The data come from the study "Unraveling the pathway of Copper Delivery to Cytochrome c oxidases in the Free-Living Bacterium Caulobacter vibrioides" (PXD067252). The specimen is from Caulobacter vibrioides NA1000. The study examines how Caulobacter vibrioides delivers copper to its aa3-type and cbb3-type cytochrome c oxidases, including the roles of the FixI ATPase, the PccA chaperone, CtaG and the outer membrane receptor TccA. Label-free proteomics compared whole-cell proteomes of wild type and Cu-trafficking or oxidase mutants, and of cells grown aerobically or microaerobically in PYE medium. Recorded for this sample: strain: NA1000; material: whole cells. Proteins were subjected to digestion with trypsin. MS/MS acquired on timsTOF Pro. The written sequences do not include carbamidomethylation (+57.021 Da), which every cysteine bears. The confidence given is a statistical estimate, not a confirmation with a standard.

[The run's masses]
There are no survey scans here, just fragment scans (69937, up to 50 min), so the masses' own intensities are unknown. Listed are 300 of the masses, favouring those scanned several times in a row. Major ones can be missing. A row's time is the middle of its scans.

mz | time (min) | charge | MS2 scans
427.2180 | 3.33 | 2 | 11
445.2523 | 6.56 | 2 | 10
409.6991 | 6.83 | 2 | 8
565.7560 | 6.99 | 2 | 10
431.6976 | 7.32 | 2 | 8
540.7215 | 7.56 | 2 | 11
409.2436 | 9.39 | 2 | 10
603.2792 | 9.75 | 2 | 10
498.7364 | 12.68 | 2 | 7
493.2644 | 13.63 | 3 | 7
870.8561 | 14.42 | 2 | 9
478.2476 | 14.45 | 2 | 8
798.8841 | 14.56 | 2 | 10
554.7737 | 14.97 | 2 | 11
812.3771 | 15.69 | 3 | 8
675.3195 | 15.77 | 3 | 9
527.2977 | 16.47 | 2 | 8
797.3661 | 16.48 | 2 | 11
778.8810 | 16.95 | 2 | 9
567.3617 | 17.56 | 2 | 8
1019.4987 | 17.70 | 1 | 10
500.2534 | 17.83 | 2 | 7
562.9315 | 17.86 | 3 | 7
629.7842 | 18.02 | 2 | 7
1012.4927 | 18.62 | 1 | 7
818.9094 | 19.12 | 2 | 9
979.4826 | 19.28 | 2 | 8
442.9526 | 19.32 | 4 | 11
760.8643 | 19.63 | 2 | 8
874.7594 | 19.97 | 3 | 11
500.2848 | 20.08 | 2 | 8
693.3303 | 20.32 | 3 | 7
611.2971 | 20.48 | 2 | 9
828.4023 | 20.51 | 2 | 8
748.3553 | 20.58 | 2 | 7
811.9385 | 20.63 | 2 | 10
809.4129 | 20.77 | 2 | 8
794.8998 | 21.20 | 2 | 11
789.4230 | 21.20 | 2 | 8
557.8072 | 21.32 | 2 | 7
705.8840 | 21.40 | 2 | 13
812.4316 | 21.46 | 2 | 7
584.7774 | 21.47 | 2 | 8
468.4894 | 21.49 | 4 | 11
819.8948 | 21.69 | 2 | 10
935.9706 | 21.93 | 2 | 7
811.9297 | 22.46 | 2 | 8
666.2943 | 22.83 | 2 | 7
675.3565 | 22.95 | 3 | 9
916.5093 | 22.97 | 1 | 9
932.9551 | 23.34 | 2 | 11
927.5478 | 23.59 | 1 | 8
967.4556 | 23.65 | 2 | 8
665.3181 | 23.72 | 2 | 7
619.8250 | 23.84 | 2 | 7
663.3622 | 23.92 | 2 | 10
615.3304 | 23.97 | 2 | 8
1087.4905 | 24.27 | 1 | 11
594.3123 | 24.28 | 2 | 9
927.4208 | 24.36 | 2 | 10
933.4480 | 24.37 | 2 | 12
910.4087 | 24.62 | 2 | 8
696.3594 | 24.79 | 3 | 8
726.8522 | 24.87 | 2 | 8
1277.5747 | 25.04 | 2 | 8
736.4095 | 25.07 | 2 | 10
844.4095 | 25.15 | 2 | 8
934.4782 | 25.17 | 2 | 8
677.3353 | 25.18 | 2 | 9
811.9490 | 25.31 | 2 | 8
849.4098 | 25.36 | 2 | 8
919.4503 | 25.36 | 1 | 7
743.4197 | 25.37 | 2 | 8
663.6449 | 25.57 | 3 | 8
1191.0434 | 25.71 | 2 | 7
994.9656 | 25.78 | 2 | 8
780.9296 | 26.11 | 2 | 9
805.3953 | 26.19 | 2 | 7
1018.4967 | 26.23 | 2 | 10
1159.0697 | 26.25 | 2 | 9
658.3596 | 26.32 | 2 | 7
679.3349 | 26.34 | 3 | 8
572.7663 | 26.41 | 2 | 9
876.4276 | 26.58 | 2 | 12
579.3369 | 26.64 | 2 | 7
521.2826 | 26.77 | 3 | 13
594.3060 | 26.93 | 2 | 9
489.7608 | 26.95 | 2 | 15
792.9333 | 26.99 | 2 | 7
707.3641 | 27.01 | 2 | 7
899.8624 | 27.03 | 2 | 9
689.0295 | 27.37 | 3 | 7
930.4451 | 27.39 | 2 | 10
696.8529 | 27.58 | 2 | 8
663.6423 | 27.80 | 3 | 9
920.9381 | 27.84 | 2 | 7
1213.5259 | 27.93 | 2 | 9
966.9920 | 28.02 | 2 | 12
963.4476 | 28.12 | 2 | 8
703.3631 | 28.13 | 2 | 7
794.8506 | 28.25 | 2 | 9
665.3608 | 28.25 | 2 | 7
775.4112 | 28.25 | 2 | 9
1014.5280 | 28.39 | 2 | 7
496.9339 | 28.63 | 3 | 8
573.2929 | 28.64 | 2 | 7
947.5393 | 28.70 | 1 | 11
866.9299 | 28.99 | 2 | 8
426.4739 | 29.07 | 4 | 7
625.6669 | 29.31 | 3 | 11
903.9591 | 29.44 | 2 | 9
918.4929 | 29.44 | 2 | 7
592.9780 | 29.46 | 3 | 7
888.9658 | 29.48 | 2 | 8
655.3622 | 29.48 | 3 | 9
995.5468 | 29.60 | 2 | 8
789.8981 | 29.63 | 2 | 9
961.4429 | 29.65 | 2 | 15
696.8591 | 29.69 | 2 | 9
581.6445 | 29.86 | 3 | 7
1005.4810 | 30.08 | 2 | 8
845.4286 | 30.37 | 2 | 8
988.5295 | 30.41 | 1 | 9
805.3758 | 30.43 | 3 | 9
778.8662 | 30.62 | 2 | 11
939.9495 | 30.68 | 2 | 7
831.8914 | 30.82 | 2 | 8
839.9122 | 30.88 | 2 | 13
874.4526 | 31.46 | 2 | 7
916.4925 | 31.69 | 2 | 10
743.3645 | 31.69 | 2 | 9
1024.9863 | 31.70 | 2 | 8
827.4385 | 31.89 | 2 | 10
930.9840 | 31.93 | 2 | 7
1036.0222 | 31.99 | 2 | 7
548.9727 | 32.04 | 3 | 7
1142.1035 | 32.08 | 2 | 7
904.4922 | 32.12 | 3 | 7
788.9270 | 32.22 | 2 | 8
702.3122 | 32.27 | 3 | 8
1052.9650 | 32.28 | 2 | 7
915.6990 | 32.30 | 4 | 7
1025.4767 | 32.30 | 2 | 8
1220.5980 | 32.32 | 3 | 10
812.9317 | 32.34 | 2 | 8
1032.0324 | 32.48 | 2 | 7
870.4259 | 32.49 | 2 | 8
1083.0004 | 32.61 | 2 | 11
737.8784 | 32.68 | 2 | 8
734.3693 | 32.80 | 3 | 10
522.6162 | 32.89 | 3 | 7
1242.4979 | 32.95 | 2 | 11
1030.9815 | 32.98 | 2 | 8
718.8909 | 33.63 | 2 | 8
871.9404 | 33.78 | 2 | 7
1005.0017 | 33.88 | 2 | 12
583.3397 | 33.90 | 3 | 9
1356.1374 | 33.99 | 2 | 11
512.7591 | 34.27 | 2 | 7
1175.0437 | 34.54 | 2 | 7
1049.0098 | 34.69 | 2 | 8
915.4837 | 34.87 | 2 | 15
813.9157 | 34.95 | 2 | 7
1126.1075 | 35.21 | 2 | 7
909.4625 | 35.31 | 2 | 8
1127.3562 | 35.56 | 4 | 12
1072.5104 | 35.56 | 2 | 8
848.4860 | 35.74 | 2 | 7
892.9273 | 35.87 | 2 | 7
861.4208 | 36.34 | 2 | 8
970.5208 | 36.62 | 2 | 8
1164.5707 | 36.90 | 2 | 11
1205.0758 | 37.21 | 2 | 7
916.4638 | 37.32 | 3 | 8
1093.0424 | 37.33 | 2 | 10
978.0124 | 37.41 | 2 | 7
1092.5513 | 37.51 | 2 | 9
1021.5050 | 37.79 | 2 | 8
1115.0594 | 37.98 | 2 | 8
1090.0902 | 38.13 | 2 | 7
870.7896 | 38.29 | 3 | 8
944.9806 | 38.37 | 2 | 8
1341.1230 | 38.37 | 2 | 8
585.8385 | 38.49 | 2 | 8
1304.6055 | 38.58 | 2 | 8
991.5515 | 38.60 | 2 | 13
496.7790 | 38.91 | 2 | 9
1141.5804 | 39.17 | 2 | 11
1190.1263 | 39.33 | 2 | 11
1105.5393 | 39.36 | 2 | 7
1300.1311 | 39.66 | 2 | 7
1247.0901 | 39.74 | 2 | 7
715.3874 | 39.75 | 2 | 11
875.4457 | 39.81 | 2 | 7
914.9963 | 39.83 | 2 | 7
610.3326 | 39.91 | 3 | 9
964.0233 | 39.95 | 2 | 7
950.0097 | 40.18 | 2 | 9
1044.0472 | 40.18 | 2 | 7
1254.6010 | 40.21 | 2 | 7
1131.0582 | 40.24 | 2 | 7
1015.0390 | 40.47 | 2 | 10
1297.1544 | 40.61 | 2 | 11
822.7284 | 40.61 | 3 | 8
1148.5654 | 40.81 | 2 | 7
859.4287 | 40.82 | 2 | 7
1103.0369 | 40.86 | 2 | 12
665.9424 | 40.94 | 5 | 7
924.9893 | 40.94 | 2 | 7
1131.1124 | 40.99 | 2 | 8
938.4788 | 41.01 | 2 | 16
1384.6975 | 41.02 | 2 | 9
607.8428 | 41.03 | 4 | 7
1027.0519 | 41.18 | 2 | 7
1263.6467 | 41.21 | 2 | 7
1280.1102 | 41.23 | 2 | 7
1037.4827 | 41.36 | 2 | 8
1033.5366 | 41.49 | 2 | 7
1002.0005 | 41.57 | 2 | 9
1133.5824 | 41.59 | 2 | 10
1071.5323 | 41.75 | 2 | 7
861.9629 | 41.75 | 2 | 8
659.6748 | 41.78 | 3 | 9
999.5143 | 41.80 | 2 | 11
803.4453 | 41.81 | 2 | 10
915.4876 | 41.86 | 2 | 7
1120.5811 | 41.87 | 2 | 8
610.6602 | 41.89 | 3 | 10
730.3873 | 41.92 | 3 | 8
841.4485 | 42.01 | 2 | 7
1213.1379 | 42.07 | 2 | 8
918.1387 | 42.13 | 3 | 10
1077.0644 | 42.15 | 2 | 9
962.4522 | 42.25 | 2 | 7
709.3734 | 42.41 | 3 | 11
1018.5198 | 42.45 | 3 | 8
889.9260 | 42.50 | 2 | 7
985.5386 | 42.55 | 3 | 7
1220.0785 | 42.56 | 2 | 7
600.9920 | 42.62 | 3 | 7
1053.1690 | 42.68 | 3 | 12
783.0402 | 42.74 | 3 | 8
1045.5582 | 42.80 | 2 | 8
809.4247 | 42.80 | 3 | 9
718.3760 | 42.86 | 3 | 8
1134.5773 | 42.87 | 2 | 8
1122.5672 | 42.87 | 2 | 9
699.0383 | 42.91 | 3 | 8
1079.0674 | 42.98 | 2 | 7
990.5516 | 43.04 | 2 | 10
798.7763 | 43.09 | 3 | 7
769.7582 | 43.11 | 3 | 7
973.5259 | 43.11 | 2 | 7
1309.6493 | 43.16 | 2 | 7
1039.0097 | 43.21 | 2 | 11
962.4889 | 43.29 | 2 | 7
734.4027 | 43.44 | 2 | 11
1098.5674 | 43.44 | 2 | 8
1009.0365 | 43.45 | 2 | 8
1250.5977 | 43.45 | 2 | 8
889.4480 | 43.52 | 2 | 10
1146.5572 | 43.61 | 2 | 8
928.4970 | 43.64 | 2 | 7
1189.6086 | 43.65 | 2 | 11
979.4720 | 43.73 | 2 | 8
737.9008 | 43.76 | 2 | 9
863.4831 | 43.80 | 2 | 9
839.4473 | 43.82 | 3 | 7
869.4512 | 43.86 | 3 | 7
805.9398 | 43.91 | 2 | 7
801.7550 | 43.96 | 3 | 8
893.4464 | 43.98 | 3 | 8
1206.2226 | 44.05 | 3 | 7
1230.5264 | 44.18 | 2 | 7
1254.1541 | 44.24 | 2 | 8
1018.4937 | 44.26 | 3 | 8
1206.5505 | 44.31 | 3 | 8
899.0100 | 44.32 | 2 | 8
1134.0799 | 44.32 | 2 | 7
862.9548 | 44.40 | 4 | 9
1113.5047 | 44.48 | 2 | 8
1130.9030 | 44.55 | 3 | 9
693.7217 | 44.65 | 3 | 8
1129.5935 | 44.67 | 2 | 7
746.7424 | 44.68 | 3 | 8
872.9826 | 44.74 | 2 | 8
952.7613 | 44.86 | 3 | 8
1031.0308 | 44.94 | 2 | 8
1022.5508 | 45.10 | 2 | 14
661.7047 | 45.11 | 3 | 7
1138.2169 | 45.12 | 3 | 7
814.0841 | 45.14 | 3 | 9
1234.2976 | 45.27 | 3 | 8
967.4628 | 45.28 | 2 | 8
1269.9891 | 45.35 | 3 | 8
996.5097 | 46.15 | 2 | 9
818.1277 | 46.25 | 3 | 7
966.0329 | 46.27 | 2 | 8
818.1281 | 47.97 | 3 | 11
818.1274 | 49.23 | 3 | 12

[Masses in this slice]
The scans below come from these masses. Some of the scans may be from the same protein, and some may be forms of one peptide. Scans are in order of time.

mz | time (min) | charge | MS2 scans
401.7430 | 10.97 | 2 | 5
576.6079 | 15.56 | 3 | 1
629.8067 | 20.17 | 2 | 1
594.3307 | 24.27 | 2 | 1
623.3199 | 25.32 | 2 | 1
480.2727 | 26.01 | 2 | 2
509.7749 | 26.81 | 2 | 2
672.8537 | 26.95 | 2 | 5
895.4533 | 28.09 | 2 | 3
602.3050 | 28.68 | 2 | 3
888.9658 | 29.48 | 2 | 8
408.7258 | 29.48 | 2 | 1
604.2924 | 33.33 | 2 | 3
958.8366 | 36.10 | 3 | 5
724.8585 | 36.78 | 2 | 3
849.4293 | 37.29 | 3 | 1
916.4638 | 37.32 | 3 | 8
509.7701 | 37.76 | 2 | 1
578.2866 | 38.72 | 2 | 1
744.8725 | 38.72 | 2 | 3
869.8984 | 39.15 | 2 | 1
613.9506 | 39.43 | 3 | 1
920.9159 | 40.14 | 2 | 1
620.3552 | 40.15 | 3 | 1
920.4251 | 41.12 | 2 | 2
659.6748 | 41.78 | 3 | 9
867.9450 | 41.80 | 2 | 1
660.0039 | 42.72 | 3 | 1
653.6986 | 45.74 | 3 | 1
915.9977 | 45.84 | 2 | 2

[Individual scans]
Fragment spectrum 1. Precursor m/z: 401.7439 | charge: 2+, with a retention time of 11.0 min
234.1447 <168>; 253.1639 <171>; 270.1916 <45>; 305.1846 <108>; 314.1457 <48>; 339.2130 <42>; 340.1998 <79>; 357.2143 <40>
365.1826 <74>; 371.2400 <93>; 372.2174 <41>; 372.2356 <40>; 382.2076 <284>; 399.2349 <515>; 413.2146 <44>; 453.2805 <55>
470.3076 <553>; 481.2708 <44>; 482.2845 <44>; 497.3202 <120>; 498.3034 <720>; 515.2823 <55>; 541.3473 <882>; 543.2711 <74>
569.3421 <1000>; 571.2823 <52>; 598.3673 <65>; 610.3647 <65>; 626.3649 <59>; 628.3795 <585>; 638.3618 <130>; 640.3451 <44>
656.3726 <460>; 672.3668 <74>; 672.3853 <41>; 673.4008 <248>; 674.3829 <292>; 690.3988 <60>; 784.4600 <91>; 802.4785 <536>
Peptide: IREVASK
Confidence: 0.98
Labelled peaks: y2 at 234.1447; b2-NH3 at 253.1639; b2 at 270.1916; y3 at 305.1846; a3 at 371.2400; b3-NH3 at 382.2076; b3 at 399.2349; a4 at 470.3076; b4 at 498.3034; y5-H2O at 515.2823; a5 at 541.3473; b5 at 569.3421; a6 at 628.3795; b6-H2O at 638.3618; b6 at 656.3726; y6-NH3 at 672.3668; precursor at 802.4785

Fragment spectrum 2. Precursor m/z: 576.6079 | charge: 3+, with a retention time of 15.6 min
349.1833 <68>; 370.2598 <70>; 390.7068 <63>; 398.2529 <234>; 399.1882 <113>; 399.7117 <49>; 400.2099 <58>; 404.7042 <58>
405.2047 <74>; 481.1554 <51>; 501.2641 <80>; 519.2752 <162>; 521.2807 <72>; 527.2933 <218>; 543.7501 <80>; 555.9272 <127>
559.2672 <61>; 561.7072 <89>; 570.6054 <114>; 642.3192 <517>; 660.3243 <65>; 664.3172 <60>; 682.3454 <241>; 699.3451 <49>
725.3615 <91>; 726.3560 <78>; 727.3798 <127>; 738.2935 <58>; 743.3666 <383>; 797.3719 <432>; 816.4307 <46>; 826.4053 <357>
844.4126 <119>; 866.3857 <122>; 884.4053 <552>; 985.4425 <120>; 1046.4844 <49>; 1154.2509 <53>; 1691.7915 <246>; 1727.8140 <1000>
Peptide: RQIEDTTSDYDKEK
Confidence: 0.99
Labelled peaks: a3 at 370.2598; b3 at 398.2529; y6²⁺ at 399.1882; int(SDYD) at 481.1554; y4-H2O at 501.2641; y4 at 519.2752; b4 at 527.2933; y9²⁺ at 543.7501; precursor-H2O³⁺ at 570.6054; b5 at 642.3192; y5-H2O at 664.3172; y5 at 682.3454; b6-H2O at 725.3615; b6-NH3 at 726.3560; b6 at 743.3666; y6 at 797.3719; b7-H2O at 826.4053; b7 at 844.4126; y7-H2O at 866.3857; y7 at 884.4053; y8 at 985.4425; b9 at 1046.4844; precursor at 1727.8140

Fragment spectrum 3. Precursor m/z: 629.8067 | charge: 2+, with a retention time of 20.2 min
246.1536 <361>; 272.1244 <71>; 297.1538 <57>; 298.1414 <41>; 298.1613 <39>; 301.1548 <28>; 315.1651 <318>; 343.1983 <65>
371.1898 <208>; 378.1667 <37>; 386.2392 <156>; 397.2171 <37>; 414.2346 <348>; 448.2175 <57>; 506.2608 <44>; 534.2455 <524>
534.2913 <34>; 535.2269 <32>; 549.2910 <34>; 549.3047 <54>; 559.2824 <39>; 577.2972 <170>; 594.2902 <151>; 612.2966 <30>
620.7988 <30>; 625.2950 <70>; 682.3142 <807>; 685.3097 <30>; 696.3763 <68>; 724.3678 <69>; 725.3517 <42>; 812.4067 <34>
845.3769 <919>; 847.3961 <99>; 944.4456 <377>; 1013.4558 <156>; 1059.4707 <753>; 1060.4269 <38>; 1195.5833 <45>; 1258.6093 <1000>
Peptide: AKDVYFSSDAR
Confidence: 0.99
Labelled peaks: y2 at 246.1536; b3-H2O at 297.1538; b3-NH3 at 298.1414; b3 at 315.1651; int(KDV) at 343.1983; int(DVY) at 378.1667; a4 at 386.2392; b4 at 414.2346; y4 at 448.2175; int(KDVY) at 506.2608; a5 at 549.3047; b5-H2O at 559.2824; b5 at 577.2972; y10²⁺ at 594.2902; precursor-H2O²⁺ at 620.7988; y6 at 682.3142; b6 at 724.3678; y7 at 845.3769; y8 at 944.4456; b9 at 1013.4558; y9 at 1059.4707; precursor at 1258.6093

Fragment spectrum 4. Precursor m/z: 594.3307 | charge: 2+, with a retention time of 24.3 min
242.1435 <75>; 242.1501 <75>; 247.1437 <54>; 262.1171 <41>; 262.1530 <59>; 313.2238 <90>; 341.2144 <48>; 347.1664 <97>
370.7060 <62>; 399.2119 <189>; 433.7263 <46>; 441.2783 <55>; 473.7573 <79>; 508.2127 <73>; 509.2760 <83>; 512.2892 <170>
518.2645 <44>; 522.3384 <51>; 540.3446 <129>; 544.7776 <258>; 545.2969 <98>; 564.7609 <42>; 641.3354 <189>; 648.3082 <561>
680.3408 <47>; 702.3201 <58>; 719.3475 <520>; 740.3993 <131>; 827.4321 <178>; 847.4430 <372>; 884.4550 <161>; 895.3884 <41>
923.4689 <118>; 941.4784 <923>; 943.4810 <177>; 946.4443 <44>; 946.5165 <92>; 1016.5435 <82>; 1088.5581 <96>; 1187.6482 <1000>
Peptide: VAAVKAPGFGDR
Confidence: 0.99
Labelled peaks: b3 at 242.1501; int(GFG) at 262.1171; a4 at 313.2238; b4 at 341.2144; y3 at 347.1664; y9²⁺ at 473.7573; y10²⁺ at 509.2760; b6-H2O at 522.3384; b6 at 540.3446; y6 at 648.3082; y7-NH3 at 702.3201; y7 at 719.3475; y8 at 847.4430; y9 at 946.5165; precursor at 1187.6482
Probable co-eluting peptide: VFGGSVELHSR/2 at m/z 594.31, with b2 at 247.1437; y3 at 399.2119; y4 at 512.2892; y5 at 641.3354; y6 at 740.3993; y7 at 827.4321; y8 at 884.4550; y9 at 941.4784

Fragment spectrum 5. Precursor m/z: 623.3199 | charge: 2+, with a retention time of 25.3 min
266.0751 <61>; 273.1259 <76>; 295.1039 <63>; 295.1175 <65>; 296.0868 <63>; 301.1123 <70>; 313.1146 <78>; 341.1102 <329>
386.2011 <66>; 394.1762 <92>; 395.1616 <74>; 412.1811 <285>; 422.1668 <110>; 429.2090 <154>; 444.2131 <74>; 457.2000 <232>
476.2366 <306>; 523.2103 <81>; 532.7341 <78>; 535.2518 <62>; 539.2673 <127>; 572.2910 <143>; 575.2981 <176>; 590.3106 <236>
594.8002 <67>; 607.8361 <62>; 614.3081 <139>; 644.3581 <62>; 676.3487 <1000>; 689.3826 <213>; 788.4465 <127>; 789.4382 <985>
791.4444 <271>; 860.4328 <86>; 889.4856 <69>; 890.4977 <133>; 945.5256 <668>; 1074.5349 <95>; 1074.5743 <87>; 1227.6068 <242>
Peptide: GNEGVITVEEAK
Confidence: 0.99
Labelled peaks: b3 at 301.1123; b4-NH3 at 341.1102; a5 at 429.2090; b5 at 457.2000; y4 at 476.2366; y5 at 575.2981; y11²⁺ at 594.8002; precursor-H2O²⁺ at 614.3081; y6 at 676.3487; y7 at 789.4382; y9 at 945.5256; y10 at 1074.5743

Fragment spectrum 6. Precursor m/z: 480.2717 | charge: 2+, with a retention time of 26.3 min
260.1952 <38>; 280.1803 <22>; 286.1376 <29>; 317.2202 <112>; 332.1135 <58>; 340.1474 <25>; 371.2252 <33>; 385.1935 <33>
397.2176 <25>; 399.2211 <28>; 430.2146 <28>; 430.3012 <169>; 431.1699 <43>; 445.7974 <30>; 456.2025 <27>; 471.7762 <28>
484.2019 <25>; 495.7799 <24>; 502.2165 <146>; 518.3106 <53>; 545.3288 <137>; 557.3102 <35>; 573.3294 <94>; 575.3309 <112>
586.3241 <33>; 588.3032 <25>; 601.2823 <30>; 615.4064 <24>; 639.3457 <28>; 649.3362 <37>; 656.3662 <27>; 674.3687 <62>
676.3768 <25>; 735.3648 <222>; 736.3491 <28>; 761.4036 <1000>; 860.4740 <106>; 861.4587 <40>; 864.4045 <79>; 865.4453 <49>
Peptide: VVSEDIGIK
Confidence: 0.50
Other possibilities: VVSEDLGIK - 0.50
Mass alone cannot separate the I and L versions.
Labelled peaks under the best match: y2 at 260.1952; int(DIG) at 286.1376; y3 at 317.2202; int(DIGI) at 399.2211; y4 at 430.3012; y5 at 545.3288; y6-H2O at 656.3662; y6 at 674.3687; y7 at 761.4036; y8 at 860.4740

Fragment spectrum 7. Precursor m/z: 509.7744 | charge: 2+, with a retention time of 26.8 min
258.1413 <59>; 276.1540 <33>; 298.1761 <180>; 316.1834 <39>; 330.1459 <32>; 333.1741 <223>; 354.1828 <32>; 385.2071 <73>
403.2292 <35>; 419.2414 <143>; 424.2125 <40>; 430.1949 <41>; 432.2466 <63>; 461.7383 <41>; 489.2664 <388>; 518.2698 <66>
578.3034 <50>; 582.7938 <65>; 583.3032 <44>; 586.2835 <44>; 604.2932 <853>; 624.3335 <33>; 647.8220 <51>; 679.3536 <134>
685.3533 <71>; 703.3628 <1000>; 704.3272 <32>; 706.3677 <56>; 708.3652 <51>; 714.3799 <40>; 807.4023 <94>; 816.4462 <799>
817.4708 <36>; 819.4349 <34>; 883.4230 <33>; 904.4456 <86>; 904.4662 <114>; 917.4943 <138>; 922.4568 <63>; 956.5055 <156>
Peptide: TTIVDGVGEK
Confidence: 0.99
Labelled peaks: y2-H2O at 258.1413; y2 at 276.1540; b3-H2O at 298.1761; b3 at 316.1834; y3 at 333.1741; int(IVDG) at 385.2071; y4 at 432.2466; y5 at 489.2664; y6-H2O at 586.2835; y6 at 604.2932; y7-H2O at 685.3533; y7 at 703.3628; y8 at 816.4462; y9 at 917.4943

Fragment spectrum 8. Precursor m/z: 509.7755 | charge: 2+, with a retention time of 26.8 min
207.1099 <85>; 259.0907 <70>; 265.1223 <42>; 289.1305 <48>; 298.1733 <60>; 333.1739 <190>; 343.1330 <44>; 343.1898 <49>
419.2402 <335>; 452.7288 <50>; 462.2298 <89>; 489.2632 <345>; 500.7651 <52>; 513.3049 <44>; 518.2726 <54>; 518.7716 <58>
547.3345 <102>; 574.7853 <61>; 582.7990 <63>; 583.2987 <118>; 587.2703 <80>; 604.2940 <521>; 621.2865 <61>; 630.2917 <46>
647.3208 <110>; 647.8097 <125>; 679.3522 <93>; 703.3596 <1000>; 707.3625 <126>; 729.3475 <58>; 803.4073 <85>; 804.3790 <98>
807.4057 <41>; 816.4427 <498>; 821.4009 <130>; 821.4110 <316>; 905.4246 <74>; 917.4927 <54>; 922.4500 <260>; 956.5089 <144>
Same precursor as scan 7 and at about the same time. Shared peaks include that scan's y3, y5, y6, y7, y8 and y9.
Peptide: TTIVDGVGEK
Confidence: 0.99
Labelled peaks: b3-H2O at 298.1733; y3 at 333.1739; y5 at 489.2632; precursor-H2O²⁺ at 500.7651; y6-NH3 at 587.2703; y6 at 604.2940; y7 at 703.3596; y8 at 816.4427; y9 at 917.4927

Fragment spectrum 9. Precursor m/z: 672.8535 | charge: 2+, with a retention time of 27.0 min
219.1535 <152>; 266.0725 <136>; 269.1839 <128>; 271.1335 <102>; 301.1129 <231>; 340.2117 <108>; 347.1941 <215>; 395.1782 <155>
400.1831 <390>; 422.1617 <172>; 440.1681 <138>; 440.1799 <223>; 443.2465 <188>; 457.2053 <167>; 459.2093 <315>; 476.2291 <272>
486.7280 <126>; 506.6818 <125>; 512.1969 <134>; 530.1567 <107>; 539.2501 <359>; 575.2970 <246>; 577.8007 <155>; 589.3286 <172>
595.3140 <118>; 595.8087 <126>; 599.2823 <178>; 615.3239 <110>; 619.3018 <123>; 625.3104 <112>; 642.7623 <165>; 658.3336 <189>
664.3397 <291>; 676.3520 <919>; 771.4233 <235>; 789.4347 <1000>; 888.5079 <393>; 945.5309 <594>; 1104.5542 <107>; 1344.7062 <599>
Compared with scan 5, the neutral mass is about 99.07 Da heavier. Recurring here: scan 5's y4, y5, y6, y7 and y9. Shifted by that mass: scan 5's b3 to 400.1831 (b4 here).
Peptide: VGNEGVITVEEAK
Confidence: 0.99
Labelled peaks: int(GNE) at 301.1129; y3 at 347.1941; b4 at 400.1831; b5-NH3 at 440.1799; b5 at 457.2053; y4-NH3 at 459.2093; y4 at 476.2291; b6-NH3 at 539.2501; y5 at 575.2970; y6-H2O at 658.3336; precursor-NH3²⁺ at 664.3397; y6 at 676.3520; y7-H2O at 771.4233; y7 at 789.4347; y8 at 888.5079; y9 at 945.5309; precursor at 1344.7062

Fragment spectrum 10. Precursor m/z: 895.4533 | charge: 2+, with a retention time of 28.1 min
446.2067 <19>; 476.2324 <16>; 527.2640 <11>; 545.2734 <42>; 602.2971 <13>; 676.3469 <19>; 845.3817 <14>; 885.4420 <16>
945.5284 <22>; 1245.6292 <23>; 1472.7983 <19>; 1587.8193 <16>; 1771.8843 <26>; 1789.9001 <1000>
Compared with scan 9, the neutral mass is about 445.20 Da heavier. Recurring here: that scan's y4, y6 and y9. Moved by the same mass: scan 9's b4 to 845.3817 (b8 here).
Peptide: AMDKVGNEGVITVEEAK
Confidence: 0.99
Labelled peaks: b4 at 446.2067; y4 at 476.2324; b5-H2O at 527.2640; b5 at 545.2734; b6 at 602.2971; y6 at 676.3469; b8 at 845.3817; y9 at 945.5284; y12 at 1245.6292; y14 at 1472.7983; y15 at 1587.8193; precursor at 1789.9001

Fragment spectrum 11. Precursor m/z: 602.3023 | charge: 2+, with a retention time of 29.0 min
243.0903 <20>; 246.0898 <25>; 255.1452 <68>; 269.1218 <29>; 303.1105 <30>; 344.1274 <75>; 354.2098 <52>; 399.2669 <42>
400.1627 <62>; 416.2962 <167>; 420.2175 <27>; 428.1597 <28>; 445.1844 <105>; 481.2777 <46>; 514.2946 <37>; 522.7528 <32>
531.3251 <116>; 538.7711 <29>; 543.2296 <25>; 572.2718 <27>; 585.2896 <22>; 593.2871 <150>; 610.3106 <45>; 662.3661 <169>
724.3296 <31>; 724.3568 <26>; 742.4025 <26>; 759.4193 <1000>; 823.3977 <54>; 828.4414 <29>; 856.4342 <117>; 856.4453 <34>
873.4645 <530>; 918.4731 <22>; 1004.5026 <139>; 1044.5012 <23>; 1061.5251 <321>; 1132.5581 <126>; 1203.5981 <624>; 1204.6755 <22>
Peptide: AAGMNPMDLKR
Confidence: 0.99
Labelled peaks: int(MN) at 246.0898; int(GMN) at 303.1105; int(PMD) at 344.1274; int(GMNP) at 400.1627; y3 at 416.2962; b5-NH3 at 428.1597; b5 at 445.1844; y4-NH3 at 514.2946; y9-NH3²⁺ at 522.7528; y4 at 531.3251; y5 at 662.3661; y6 at 759.4193; y7-NH3 at 856.4342; y7 at 873.4645; y8 at 1004.5026; y9-NH3 at 1044.5012; y9 at 1061.5251; y10 at 1132.5581; precursor at 1203.5981

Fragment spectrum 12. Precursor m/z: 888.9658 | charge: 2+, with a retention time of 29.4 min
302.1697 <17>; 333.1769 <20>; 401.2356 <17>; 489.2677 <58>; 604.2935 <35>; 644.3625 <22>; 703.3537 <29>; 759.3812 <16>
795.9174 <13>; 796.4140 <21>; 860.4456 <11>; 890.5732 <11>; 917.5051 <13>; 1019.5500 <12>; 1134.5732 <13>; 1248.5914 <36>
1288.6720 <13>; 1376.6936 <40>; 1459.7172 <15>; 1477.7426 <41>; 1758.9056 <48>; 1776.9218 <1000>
Compared with scan 8, the neutral mass is about 758.38 Da heavier. Recurring here: scan 8's y3, y5, y6, y7 and y9.
Peptide: VSITKDDTTIVDGVGEK
Confidence: 0.99
Labelled peaks: int(SIT) at 302.1697; y3 at 333.1769; b4 at 401.2356; y5 at 489.2677; y6 at 604.2935; b6 at 644.3625; y7 at 703.3537; b7 at 759.3812; y15²⁺ at 795.9174; y15²⁺ iso1 at 796.4140; b8 at 860.4456; y9 at 917.5051; y12 at 1248.5914; b12 at 1288.6720; y13 at 1376.6936; y14-H2O at 1459.7172; y14 at 1477.7426; precursor at 1776.9218

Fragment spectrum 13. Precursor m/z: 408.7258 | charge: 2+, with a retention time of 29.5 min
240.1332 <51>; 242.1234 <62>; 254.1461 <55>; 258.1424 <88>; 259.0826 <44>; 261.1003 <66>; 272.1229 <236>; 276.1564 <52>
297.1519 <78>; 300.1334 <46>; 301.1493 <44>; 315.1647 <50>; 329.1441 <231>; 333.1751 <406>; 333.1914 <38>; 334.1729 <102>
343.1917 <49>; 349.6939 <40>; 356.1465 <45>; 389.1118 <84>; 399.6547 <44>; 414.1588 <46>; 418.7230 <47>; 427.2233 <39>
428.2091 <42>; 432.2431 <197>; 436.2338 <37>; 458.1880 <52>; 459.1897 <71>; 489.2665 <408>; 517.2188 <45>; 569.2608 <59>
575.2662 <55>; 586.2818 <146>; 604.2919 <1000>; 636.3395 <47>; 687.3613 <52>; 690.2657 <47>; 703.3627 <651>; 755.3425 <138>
Against scan 7, the neutral mass is about 202.10 Da lighter. Shared peaks include that scan's y2, y3, y4, y5, y6 and y7.
Peptide: IVDGVGEK
Confidence: 0.99
Labelled peaks: y2-H2O at 258.1424; int(VDG) at 272.1229; y2 at 276.1564; y3-H2O at 315.1647; int(DGVG) at 329.1441; y3 at 333.1751; y4 at 432.2431; y5 at 489.2665; y6-H2O at 586.2818; y6 at 604.2919; y7 at 703.3627

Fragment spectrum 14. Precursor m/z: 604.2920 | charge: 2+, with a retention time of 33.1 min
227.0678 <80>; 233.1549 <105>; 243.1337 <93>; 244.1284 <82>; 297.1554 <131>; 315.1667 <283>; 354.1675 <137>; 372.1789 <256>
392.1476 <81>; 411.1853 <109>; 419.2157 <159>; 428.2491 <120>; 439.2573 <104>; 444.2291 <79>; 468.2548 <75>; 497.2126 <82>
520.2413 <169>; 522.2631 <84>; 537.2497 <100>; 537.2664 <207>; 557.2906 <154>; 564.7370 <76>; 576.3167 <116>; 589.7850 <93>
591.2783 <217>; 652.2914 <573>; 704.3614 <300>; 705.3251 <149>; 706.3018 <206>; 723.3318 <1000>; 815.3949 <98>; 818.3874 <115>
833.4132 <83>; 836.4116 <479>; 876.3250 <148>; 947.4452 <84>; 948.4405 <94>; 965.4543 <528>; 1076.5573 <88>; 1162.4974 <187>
Peptide: EIELADKFEN
Confidence: 0.99
Labelled peaks: b2 at 243.1337; int(DK) at 244.1284; int(ADK) at 315.1667; b3-H2O at 354.1675; b3 at 372.1789; y3-NH3 at 392.1476; int(LADK) at 428.2491; y4-NH3 at 520.2413; y4 at 537.2664; y5 at 652.2914; y6-H2O at 705.3251; y6-NH3 at 706.3018; y6 at 723.3318; y7 at 836.4116; y8-H2O at 947.4452; y8-NH3 at 948.4405; y8 at 965.4543

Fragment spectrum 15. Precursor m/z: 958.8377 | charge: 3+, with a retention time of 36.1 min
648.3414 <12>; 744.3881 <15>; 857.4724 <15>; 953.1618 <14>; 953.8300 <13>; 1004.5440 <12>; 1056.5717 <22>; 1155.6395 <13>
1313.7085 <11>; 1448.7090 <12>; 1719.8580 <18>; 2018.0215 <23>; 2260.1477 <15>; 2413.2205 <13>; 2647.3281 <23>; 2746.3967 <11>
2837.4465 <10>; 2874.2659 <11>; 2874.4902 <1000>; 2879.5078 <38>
Peptide: KVTTNAEIAQVGTISANGDKEVGEMIAK
Confidence: 0.90
Labelled peaks: y6 at 648.3414; b7 at 744.3881; b8 at 857.4724; precursor-NH3³⁺ at 953.1618; y9 at 1004.5440; b10 at 1056.5717; b11 at 1155.6395; b13 at 1313.7085; y14 at 1448.7090; y17 at 1719.8580; y20 at 2018.0215; y22 at 2260.1477; b24 at 2413.2205; y26 at 2647.3281; y27 at 2746.3967; precursor at 2874.4902

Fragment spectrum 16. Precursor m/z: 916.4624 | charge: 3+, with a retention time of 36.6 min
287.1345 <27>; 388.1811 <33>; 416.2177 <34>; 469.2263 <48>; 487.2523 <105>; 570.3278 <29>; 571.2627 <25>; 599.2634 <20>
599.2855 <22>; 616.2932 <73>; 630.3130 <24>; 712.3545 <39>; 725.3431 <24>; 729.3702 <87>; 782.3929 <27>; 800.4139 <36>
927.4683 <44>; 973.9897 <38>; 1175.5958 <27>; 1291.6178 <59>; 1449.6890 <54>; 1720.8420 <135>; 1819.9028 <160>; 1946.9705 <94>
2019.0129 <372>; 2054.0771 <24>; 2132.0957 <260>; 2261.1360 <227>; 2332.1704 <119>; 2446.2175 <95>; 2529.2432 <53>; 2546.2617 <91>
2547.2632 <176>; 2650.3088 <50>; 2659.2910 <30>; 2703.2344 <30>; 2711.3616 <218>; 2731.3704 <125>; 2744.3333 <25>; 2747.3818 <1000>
Peptide: VTTNAEIAQVGTISAN[+0.9840]GDKEVGEMIAK
Confidence: 0.70
Other possibilities: something unlisted - 0.30
Labelled peaks: int(TNA) at 287.1345; int(TTNA) at 388.1811; b4 at 416.2177; b5 at 487.2523; b6-NH3 at 599.2634; b6 at 616.2932; b7-NH3 at 712.3545; y14²⁺ at 725.3431; b7 at 729.3702; b8 at 800.4139; b19-H2O²⁺ at 927.4683; y12 at 1291.6178; y14 at 1449.6890; y17 at 1720.8420; y18 at 1819.9028; y20 at 2019.0129; y21 at 2132.0957; y22 at 2261.1360; y23 at 2332.1704; y24 at 2446.2175; y25-H2O at 2529.2432; y25 at 2547.2632; precursor at 2747.3818

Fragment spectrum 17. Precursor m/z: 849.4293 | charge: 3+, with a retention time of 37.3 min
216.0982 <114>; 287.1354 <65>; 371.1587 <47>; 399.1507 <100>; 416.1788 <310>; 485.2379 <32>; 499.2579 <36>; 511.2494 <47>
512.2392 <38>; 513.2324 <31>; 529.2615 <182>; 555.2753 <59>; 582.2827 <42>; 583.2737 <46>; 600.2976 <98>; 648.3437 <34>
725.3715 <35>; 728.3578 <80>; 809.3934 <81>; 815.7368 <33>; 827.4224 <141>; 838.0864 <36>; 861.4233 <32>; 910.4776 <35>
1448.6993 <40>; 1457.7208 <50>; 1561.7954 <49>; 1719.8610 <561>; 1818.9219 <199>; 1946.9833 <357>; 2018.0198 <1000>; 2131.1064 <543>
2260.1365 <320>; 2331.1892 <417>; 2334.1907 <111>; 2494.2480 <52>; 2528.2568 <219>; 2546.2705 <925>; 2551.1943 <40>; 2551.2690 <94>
Relative to scan 15, the neutral mass is about 328.23 Da lighter. The peaks in common include scan 15's y6, y14, y17, y20 and y22. Moved by the same mass: scan 15's b10 to 728.3578 (b7 here), b11 to 827.4224 (b8 here).
Peptide: TNAEIAQVGTISANGDKEVGEMIAK
Confidence: 0.90
Labelled peaks: b2 at 216.0982; b3 at 287.1354; b4-NH3 at 399.1507; b4 at 416.1788; b5-H2O at 511.2494; b5-NH3 at 512.2392; b5 at 529.2615; b6-H2O at 582.2827; b6-NH3 at 583.2737; b6 at 600.2976; y6 at 648.3437; b7 at 728.3578; b8 at 827.4224; y14 at 1448.6993; y15 at 1561.7954; y17 at 1719.8610; y18 at 1818.9219; y19 at 1946.9833; y20 at 2018.0198; y21 at 2131.1064; y22 at 2260.1365; y23 at 2331.1892; precursor at 2546.2705

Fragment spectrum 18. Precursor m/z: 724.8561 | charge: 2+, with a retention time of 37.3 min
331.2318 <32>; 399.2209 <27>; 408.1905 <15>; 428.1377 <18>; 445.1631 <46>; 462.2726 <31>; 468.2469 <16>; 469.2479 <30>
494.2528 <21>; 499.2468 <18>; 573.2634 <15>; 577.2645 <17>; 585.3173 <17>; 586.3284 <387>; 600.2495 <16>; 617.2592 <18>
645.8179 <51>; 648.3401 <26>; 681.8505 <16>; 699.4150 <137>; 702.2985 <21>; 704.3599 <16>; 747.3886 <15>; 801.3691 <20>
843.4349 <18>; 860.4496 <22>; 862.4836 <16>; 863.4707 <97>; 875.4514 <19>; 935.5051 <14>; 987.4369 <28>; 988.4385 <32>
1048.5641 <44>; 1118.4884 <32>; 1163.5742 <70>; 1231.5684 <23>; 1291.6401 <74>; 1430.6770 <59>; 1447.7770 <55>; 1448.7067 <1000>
Peptide: SANGDKEVGEMIAK
Confidence: 0.90
Labelled peaks: y3 at 331.2318; b5-NH3 at 428.1377; b5 at 445.1631; y4 at 462.2726; y9-NH3²⁺ at 494.2528; b6 at 573.2634; y12²⁺ at 645.8179; y6 at 648.3401; b7 at 702.2985; b8 at 801.3691; b10 at 987.4369; b10 iso1 at 988.4385; b11 at 1118.4884; b12 at 1231.5684; precursor at 1448.7067

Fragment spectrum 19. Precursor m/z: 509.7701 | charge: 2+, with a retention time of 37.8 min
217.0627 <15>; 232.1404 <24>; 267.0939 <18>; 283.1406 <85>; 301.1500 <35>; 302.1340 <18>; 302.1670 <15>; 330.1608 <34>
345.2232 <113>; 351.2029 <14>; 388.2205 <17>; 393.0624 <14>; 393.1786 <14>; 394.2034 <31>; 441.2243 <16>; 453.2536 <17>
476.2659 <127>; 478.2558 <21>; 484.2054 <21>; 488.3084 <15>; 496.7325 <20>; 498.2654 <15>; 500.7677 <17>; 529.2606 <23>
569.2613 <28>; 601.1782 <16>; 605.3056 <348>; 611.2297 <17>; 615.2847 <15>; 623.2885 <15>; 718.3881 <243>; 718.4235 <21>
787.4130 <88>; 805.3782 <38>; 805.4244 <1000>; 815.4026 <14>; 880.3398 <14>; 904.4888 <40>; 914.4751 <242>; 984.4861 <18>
Peptide: NVSLEMLGR
Confidence: 0.99
Labelled peaks: y2 at 232.1404; b3-H2O at 283.1406; b3 at 301.1500; y3 at 345.2232; y7-H2O²⁺ at 394.2034; y4 at 476.2659; precursor-H2O²⁺ at 500.7677; y5 at 605.3056; y6 at 718.3881; y7 at 805.4244; y8 at 904.4888

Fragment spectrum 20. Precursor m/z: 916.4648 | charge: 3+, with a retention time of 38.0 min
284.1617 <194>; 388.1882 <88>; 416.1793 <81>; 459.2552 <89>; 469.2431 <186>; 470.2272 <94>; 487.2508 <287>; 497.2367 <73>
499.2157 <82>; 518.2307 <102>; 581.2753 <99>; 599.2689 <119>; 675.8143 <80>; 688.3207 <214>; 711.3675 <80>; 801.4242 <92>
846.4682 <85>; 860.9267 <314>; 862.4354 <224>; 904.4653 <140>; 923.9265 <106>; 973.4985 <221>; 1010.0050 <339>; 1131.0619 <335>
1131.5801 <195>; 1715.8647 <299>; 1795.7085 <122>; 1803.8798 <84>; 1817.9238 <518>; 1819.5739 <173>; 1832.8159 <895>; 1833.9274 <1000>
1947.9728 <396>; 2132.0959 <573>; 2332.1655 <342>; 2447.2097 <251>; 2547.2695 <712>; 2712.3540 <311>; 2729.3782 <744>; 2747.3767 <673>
Peptide: VTTNAEIAQVGTISAN[+0.9840]GDKEVGEMIAK
Confidence: 0.85
Other possibilities: something unlisted - 0.15
Labelled peaks: b3-H2O at 284.1617; int(TNAE) at 416.1793; a5 at 459.2552; b5-H2O at 469.2431; b5-NH3 at 470.2272; b5 at 487.2508; b6-NH3 at 599.2689; b7-H2O at 711.3675; y17²⁺ at 860.9267; y20²⁺ at 1010.0050; y22²⁺ at 1131.0619; y19 at 1947.9728; y21 at 2132.0959; y23 at 2332.1655; y25 at 2547.2695; precursor at 2747.3767

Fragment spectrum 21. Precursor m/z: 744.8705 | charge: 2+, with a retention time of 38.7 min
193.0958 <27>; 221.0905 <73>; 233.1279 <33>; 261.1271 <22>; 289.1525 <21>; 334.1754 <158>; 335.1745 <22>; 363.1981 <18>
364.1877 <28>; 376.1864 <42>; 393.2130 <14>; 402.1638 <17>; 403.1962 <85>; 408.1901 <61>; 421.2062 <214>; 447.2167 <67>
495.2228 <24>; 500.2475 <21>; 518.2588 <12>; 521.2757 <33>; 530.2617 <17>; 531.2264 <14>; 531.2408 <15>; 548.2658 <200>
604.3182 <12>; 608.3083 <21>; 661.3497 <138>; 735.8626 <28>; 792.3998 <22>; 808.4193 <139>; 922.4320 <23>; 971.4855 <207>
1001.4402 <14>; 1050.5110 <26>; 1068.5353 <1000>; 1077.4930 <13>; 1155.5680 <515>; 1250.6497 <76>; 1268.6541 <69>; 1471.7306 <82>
Peptide: GYLSPYFITNADK
Confidence: 0.99
Labelled peaks: a2 at 193.0958; b2 at 221.0905; b3 at 334.1754; int(YLS) at 364.1877; a4 at 393.2130; int(TNAD) at 402.1638; b4-H2O at 403.1962; int(PYF) at 408.1901; b4 at 421.2062; y4 at 447.2167; int(SPYF) at 495.2228; b5-H2O at 500.2475; b5 at 518.2588; int(PYFI) at 521.2757; y5-H2O at 530.2617; y5-NH3 at 531.2408; y5 at 548.2658; y6 at 661.3497; precursor-H2O²⁺ at 735.8626; y7 at 808.4193; y8 at 971.4855; y9-H2O at 1050.5110; y9 at 1068.5353; y10 at 1155.5680; y11-H2O at 1250.6497; y11 at 1268.6541

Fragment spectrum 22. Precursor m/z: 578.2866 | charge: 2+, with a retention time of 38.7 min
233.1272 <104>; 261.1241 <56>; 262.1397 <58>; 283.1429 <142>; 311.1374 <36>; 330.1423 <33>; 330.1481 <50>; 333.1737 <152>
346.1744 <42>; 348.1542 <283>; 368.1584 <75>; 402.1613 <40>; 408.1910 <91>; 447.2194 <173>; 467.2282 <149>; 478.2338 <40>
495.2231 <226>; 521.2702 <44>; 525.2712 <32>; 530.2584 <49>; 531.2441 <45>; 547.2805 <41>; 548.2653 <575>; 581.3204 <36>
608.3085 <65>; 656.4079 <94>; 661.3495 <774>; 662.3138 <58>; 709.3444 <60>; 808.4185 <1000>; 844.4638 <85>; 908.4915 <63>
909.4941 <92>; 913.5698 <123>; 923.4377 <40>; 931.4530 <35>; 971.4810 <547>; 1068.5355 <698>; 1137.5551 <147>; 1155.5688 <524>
Against scan 21, this peptide measures about 333.17 Da lighter. Shared peaks include that scan's y4, y5, y6, y7, y8 and y9.
Peptide: SPYFITNADK
Confidence: 0.99
Labelled peaks: int(PY-CO) at 233.1272; int(PY) at 261.1241; y2 at 262.1397; int(YF-CO) at 283.1429; int(YF) at 311.1374; b3-H2O at 330.1423; y3 at 333.1737; b3 at 348.1542; int(TNAD) at 402.1613; int(PYF) at 408.1910; y4 at 447.2194; a4 at 467.2282; b4 at 495.2231; int(YFIT) at 525.2712; y5-H2O at 530.2584; y5-NH3 at 531.2441; y5 at 548.2653; b5 at 608.3085; y6 at 661.3495; y7 at 808.4185; y8 at 971.4810; y9 at 1068.5355; precursor at 1155.5688

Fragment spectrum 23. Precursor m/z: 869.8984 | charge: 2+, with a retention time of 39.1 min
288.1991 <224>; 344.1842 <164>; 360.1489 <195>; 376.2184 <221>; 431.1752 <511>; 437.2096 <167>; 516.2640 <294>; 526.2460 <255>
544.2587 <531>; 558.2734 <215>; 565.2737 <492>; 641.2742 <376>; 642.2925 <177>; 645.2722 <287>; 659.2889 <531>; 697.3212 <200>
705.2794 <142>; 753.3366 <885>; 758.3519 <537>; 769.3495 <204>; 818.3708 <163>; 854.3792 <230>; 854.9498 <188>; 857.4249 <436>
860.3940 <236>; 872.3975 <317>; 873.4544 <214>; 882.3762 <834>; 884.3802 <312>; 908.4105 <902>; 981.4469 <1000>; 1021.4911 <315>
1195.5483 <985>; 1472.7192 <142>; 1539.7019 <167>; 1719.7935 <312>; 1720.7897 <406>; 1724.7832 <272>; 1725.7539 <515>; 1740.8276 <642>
Peptide: AETELDVVEGMQFDR
Confidence: 0.99
Labelled peaks: int(TEL) at 344.1842; b4 at 431.1752; y3 at 437.2096; a5 at 516.2640; b5-H2O at 526.2460; b5 at 544.2587; y4 at 565.2737; b6-H2O at 641.2742; b6 at 659.2889; y6 at 753.3366; b7 at 758.3519; b8 at 857.4249; y7 at 882.3762; y8 at 981.4469; y10 at 1195.5483

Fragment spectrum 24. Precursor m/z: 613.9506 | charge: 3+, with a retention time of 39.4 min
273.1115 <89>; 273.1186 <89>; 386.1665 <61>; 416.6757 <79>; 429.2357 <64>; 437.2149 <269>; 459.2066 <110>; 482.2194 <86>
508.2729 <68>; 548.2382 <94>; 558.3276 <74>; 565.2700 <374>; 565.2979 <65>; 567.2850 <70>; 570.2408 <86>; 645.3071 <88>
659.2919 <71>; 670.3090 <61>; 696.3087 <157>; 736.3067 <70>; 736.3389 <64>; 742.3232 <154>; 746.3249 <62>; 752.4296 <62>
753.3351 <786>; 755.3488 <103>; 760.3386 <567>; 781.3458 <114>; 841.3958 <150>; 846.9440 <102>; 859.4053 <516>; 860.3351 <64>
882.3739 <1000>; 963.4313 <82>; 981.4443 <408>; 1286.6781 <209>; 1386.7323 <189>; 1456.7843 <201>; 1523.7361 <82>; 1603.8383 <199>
Relative to scan 23, this peptide measures about 101.05 Da heavier. Shared peaks include scan 23's y3, y4, y6, y7 and y8. Shifted by that mass: scan 23's b5 to 645.3071 (b6 here), b6 to 760.3386 (b7 here), b7 to 859.4053 (b8 here).
Peptide: TAETELDVVEGMQFDR
Confidence: 0.99
Labelled peaks: y2-NH3 at 273.1186; y3 at 437.2149; int(TELD) at 459.2066; y8-H2O²⁺ at 482.2194; y4-NH3 at 548.2382; y4 at 565.2700; b6 at 645.3071; y5 at 696.3087; y6-NH3 at 736.3067; b7-H2O at 742.3232; y6 at 753.3351; b7 at 760.3386; b8-H2O at 841.3958; b8 at 859.4053; y7 at 882.3739; y8-H2O at 963.4313; y8 at 981.4443

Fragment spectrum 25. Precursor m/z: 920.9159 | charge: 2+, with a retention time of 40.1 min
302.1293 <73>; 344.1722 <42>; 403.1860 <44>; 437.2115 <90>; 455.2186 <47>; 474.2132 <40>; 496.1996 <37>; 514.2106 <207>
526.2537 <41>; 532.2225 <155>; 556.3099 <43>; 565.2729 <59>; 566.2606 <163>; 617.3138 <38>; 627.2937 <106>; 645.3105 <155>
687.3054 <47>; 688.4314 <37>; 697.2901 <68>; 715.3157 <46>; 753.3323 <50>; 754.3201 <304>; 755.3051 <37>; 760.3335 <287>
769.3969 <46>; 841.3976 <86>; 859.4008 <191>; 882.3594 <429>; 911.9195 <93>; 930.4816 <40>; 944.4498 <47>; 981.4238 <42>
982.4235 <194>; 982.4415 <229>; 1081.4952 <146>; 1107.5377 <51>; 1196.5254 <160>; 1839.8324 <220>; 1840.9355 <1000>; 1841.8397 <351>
Against scan 24, the neutral mass is about 0.99 Da heavier. Recurring here: that scan's b6, b7, b8 and y3. Shifted by that mass: that scan's y4 to 566.2606, y5 to 697.2901, y6 to 754.3201, y8 to 982.4235.
Peptide: TAETELDVVEGMQ[+0.9840]FDR
Confidence: 0.80
Other possibilities: something unlisted - 0.20
Labelled peaks: b3 at 302.1293; b4 at 403.1860; y3 at 437.2115; b5-H2O at 514.2106; b5 at 532.2225; y4 at 566.2606; a6 at 617.3138; b6-H2O at 627.2937; b6 at 645.3105; y5 at 697.2901; y6 at 754.3201; b7 at 760.3335; b8-H2O at 841.3976; b8 at 859.4008; precursor-H2O²⁺ at 911.9195; y8 at 982.4235; y9 at 1081.4952; y10 at 1196.5254

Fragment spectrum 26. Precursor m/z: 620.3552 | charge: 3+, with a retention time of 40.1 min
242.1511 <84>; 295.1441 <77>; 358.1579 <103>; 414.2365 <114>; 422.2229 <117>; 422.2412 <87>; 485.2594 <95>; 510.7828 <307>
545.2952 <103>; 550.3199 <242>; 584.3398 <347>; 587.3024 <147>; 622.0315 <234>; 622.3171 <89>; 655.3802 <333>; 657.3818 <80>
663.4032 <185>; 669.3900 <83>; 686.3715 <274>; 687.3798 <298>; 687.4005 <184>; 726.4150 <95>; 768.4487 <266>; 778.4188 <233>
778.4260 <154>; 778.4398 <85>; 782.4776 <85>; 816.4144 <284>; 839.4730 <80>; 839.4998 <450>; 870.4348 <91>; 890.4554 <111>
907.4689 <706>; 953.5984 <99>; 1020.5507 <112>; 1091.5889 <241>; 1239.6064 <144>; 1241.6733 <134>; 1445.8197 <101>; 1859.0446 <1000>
Peptide: GIDKAVAIAIEDIKTSSK
Confidence: 0.99
Labelled peaks: int(AVA) at 242.1511; int(IED) at 358.1579; b4 at 414.2365; y4 at 422.2229; y9²⁺ at 510.7828; y5 at 550.3199; b6 at 584.3398; b7 at 655.3802; y6 at 663.4032; b8 at 768.4487; y7 at 778.4260; b9 at 839.4998; y8-NH3 at 890.4554; y8 at 907.4689; y9 at 1020.5507; y10 at 1091.5889; y14 at 1445.8197; precursor at 1859.0446

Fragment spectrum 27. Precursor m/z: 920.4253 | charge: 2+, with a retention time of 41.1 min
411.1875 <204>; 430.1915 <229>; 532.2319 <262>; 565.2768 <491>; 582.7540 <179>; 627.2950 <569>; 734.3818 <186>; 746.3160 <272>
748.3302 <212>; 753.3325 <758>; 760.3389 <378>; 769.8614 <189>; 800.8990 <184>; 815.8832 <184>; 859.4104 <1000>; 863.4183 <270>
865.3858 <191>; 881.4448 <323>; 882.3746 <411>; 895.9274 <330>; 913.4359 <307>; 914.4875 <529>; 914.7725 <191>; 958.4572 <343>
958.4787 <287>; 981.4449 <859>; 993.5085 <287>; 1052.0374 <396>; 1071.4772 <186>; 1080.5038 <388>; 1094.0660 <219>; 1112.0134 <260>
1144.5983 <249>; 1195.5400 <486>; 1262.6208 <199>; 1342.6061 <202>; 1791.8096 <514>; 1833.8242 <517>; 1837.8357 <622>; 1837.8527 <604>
The same neutral mass as scan 24, in a different charge state, but 2 min later. Shared peaks include scan 24's b7, b8, y4, y6, y7 and y8.
Peptide: TAETELDVVEGMQFDR
Confidence: 0.99
Labelled peaks: b5 at 532.2319; y4 at 565.2768; b6-H2O at 627.2950; y6 at 753.3325; b7 at 760.3389; y13²⁺ at 769.8614; b8 at 859.4104; y7 at 882.3746; b9 at 958.4787; y8 at 981.4449; y9 at 1080.5038; y10 at 1195.5400

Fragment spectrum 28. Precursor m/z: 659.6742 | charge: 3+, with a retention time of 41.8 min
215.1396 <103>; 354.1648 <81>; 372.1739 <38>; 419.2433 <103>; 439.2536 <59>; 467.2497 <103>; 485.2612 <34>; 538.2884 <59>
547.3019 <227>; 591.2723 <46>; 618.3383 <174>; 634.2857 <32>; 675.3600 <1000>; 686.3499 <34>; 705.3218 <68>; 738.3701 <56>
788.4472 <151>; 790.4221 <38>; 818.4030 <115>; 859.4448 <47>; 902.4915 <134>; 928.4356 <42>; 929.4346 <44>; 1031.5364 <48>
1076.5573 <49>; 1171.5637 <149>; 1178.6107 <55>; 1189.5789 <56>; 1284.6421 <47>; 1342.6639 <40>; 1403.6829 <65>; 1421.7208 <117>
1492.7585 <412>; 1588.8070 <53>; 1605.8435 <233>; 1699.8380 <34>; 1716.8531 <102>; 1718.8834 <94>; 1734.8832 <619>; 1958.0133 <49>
Relative to scan 14, the neutral mass is about 769.43 Da heavier. Recurring here: scan 14's b3. Shifted by that mass: that scan's y5 to 1421.7208 (y12 here), y6 to 1492.7585 (y13 here), y7 to 1605.8435 (y14 here), y8 to 1734.8832 (y15 here).
Peptide: EIELADKFENLGAQMIR
Confidence: 0.99
Labelled peaks: a2 at 215.1396; b3-H2O at 354.1648; b3 at 372.1739; y3 at 419.2433; b4-H2O at 467.2497; b4 at 485.2612; b5-H2O at 538.2884; y4 at 547.3019; y5 at 618.3383; y6 at 675.3600; y13-NH3²⁺ at 738.3701; y7 at 788.4472; y8 at 902.4915; y9 at 1031.5364; b10-H2O at 1171.5637; y10 at 1178.6107; b10 at 1189.5789; b11-H2O at 1284.6421; b12-NH3 at 1342.6639; y12 at 1421.7208; y13 at 1492.7585; y14-NH3 at 1588.8070; y14 at 1605.8435; y15 at 1734.8832

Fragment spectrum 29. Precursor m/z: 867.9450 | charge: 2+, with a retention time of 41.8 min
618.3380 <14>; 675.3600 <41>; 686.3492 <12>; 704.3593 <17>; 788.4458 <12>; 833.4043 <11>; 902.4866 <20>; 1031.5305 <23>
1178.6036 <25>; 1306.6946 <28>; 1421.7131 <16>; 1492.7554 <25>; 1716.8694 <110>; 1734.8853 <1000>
Relative to scan 28, this peptide measures about 242.13 Da lighter. The peaks in common include scan 28's y5, y6, y7, y8, y9, y10, y12 and y13.
Peptide: ELADKFENLGAQMIR
Confidence: 0.99
Labelled peaks: y5 at 618.3380; y6 at 675.3600; b6-H2O at 686.3492; b6 at 704.3593; y7 at 788.4458; b7 at 833.4043; y8 at 902.4866; y9 at 1031.5305; y10 at 1178.6036; y11 at 1306.6946; y12 at 1421.7131; y13 at 1492.7554; precursor at 1734.8853

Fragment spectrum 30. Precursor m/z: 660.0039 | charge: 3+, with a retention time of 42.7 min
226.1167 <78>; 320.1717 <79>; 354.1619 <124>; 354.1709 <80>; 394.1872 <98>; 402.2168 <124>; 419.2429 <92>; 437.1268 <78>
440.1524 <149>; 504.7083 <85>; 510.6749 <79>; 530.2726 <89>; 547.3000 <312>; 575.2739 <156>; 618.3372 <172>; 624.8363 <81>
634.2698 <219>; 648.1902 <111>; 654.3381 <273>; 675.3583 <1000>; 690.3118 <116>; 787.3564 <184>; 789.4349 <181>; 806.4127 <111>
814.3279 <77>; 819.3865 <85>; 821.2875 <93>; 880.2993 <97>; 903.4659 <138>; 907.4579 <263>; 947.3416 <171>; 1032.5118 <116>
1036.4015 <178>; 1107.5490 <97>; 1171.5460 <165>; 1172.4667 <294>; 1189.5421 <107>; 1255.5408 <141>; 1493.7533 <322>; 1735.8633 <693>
Peptide: EIELADKFEN[+0.9840]LGAQMIR
Confidence: 0.50
Other possibilities: something unlisted - 0.50
Labelled peaks: b3-H2O at 354.1619; y3-NH3 at 402.2168; y3 at 419.2429; y4-NH3 at 530.2726; y4 at 547.3000; y5 at 618.3372; y11²⁺ at 654.3381; y6 at 675.3583; y8 at 903.4659; y9 at 1032.5118; y15 at 1735.8633

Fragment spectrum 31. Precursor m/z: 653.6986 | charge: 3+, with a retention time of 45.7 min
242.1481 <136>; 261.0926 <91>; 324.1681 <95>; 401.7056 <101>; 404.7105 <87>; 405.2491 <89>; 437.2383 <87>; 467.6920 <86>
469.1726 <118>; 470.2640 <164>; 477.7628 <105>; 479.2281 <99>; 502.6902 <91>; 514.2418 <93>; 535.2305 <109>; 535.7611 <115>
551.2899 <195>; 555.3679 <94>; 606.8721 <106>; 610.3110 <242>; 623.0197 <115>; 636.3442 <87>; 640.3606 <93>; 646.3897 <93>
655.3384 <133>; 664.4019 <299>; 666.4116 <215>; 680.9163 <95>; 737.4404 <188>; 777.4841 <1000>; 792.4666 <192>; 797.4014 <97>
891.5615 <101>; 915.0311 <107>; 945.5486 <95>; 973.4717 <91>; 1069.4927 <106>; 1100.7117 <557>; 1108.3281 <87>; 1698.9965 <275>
Peptide: MEVQLEEPLILLFEKK
Confidence: 0.90
Labelled peaks: b2 at 261.0926; int(EVQL) at 470.2640; y10-NH3²⁺ at 606.8721; y5-H2O at 646.3897; y5 at 664.4019; y6 at 777.4841; y9 at 1100.7117; y14 at 1698.9965

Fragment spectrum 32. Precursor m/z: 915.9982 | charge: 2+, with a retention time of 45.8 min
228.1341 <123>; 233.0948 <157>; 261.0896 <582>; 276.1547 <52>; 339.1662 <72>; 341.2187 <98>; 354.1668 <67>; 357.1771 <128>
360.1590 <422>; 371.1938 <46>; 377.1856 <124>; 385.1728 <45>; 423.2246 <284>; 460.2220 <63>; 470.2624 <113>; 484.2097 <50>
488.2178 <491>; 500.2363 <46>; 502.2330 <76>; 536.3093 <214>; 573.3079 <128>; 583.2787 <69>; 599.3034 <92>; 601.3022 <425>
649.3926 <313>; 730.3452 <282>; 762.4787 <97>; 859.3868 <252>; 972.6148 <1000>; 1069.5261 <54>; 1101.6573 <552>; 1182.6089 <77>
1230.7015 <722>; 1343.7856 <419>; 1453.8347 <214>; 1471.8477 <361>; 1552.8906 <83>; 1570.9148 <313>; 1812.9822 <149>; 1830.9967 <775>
Compared with scan 31, the neutral mass is about 128.09 Da lighter. The peaks in common include scan 31's b2. Moved by the same mass: that scan's y5 to 536.3093 (y4 here), y6 to 649.3926 (y5 here), y9 to 972.6148 (y8 here), y14 to 1570.9148 (y13 here).
Peptide: MEVQLEEPLILLFEK
Confidence: 0.99
Labelled peaks: int(VQ) at 228.1341; a2 at 233.0948; b2 at 261.0896; y2 at 276.1547; int(EVQ-H2O) at 339.1662; int(VQL) at 341.2187; int(EVQ) at 357.1771; b3 at 360.1590; int(QLE) at 371.1938; y3 at 423.2246; a4 at 460.2220; int(EVQL) at 470.2624; b4 at 488.2178; int(QLEE) at 500.2363; y4 at 536.3093; a5 at 573.3079; b5 at 601.3022; y5 at 649.3926; b6 at 730.3452; y6 at 762.4787; b7 at 859.3868; y8 at 972.6148; b9 at 1069.5261; y9 at 1101.6573; b10 at 1182.6089; y10 at 1230.7015; y11 at 1343.7856; y12-H2O at 1453.8347; y12 at 1471.8477; y13-H2O at 1552.8906; y13 at 1570.9148; precursor at 1830.9967

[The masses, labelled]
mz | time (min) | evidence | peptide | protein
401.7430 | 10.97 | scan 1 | IREVASK | groEL
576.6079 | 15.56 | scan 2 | RQIEDTTSDYDKEK | groEL
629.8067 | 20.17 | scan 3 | AKDVYFSSDAR | groEL
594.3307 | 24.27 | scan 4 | VAAVKAPGFGDR | groEL
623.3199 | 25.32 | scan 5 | GNEGVITVEEAK | groEL
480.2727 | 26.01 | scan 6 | VVSEDIGIK (I or L uncertain) | groEL
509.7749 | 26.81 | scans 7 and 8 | TTIVDGVGEK | groEL
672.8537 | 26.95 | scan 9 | VGNEGVITVEEAK | groEL
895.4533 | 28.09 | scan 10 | AMDKVGNEGVITVEEAK | groEL
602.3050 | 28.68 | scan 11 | AAGMNPMDLKR | groEL
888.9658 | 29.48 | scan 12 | VSITKDDTTIVDGVGEK | groEL
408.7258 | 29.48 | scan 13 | IVDGVGEK | groEL
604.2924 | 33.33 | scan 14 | EIELADKFEN | groEL
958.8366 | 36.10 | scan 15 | KVTTNAEIAQVGTISANGDKEVGEMIAK | groEL
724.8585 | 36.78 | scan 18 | SANGDKEVGEMIAK | groEL
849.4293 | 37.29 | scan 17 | TNAEIAQVGTISANGDKEVGEMIAK | groEL
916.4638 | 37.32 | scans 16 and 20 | VTTNAEIAQVGTISAN[+0.9840]GDKEVGEMIAK | groEL
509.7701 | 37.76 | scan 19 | NVSLEMLGR | groEL
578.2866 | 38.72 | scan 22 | SPYFITNADK | groEL
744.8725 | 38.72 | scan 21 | GYLSPYFITNADK | groEL
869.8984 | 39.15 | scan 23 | AETELDVVEGMQFDR | groEL
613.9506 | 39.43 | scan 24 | TAETELDVVEGMQFDR | groEL
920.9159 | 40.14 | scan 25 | TAETELDVVEGMQ[+0.9840]FDR (uncertain) | groEL, if the peptide is right
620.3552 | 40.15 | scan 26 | GIDKAVAIAIEDIKTSSK | groEL
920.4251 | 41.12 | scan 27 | TAETELDVVEGMQFDR | groEL
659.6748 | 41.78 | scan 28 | EIELADKFENLGAQMIR | groEL
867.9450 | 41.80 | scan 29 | ELADKFENLGAQMIR | groEL
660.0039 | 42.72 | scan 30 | EIELADKFEN[+0.9840]LGAQMIR (only a guess) | groEL, if the peptide is right
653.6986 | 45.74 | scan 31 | MEVQLEEPLILLFEKK | groEL
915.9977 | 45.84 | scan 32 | MEVQLEEPLILLFEK | groEL

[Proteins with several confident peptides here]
- Scans 1, 2, 3, 4, 5, 6, 7, 8, 9, 10, 11, 12, 13, 14, 15, 17, 18, 19, 20, 21, 22, 23, 24, 26, 27, 28, 29, 31 and 32: 27 peptides of Chaperonin GroEL (groEL, B8H163). These scans cover residues 3-13, 59-80, 108-226, 273-284, 300-308, 311-319, 323-339 and 351-364 of its 547 residues. Scans 16, 25 and 30 may belong here too.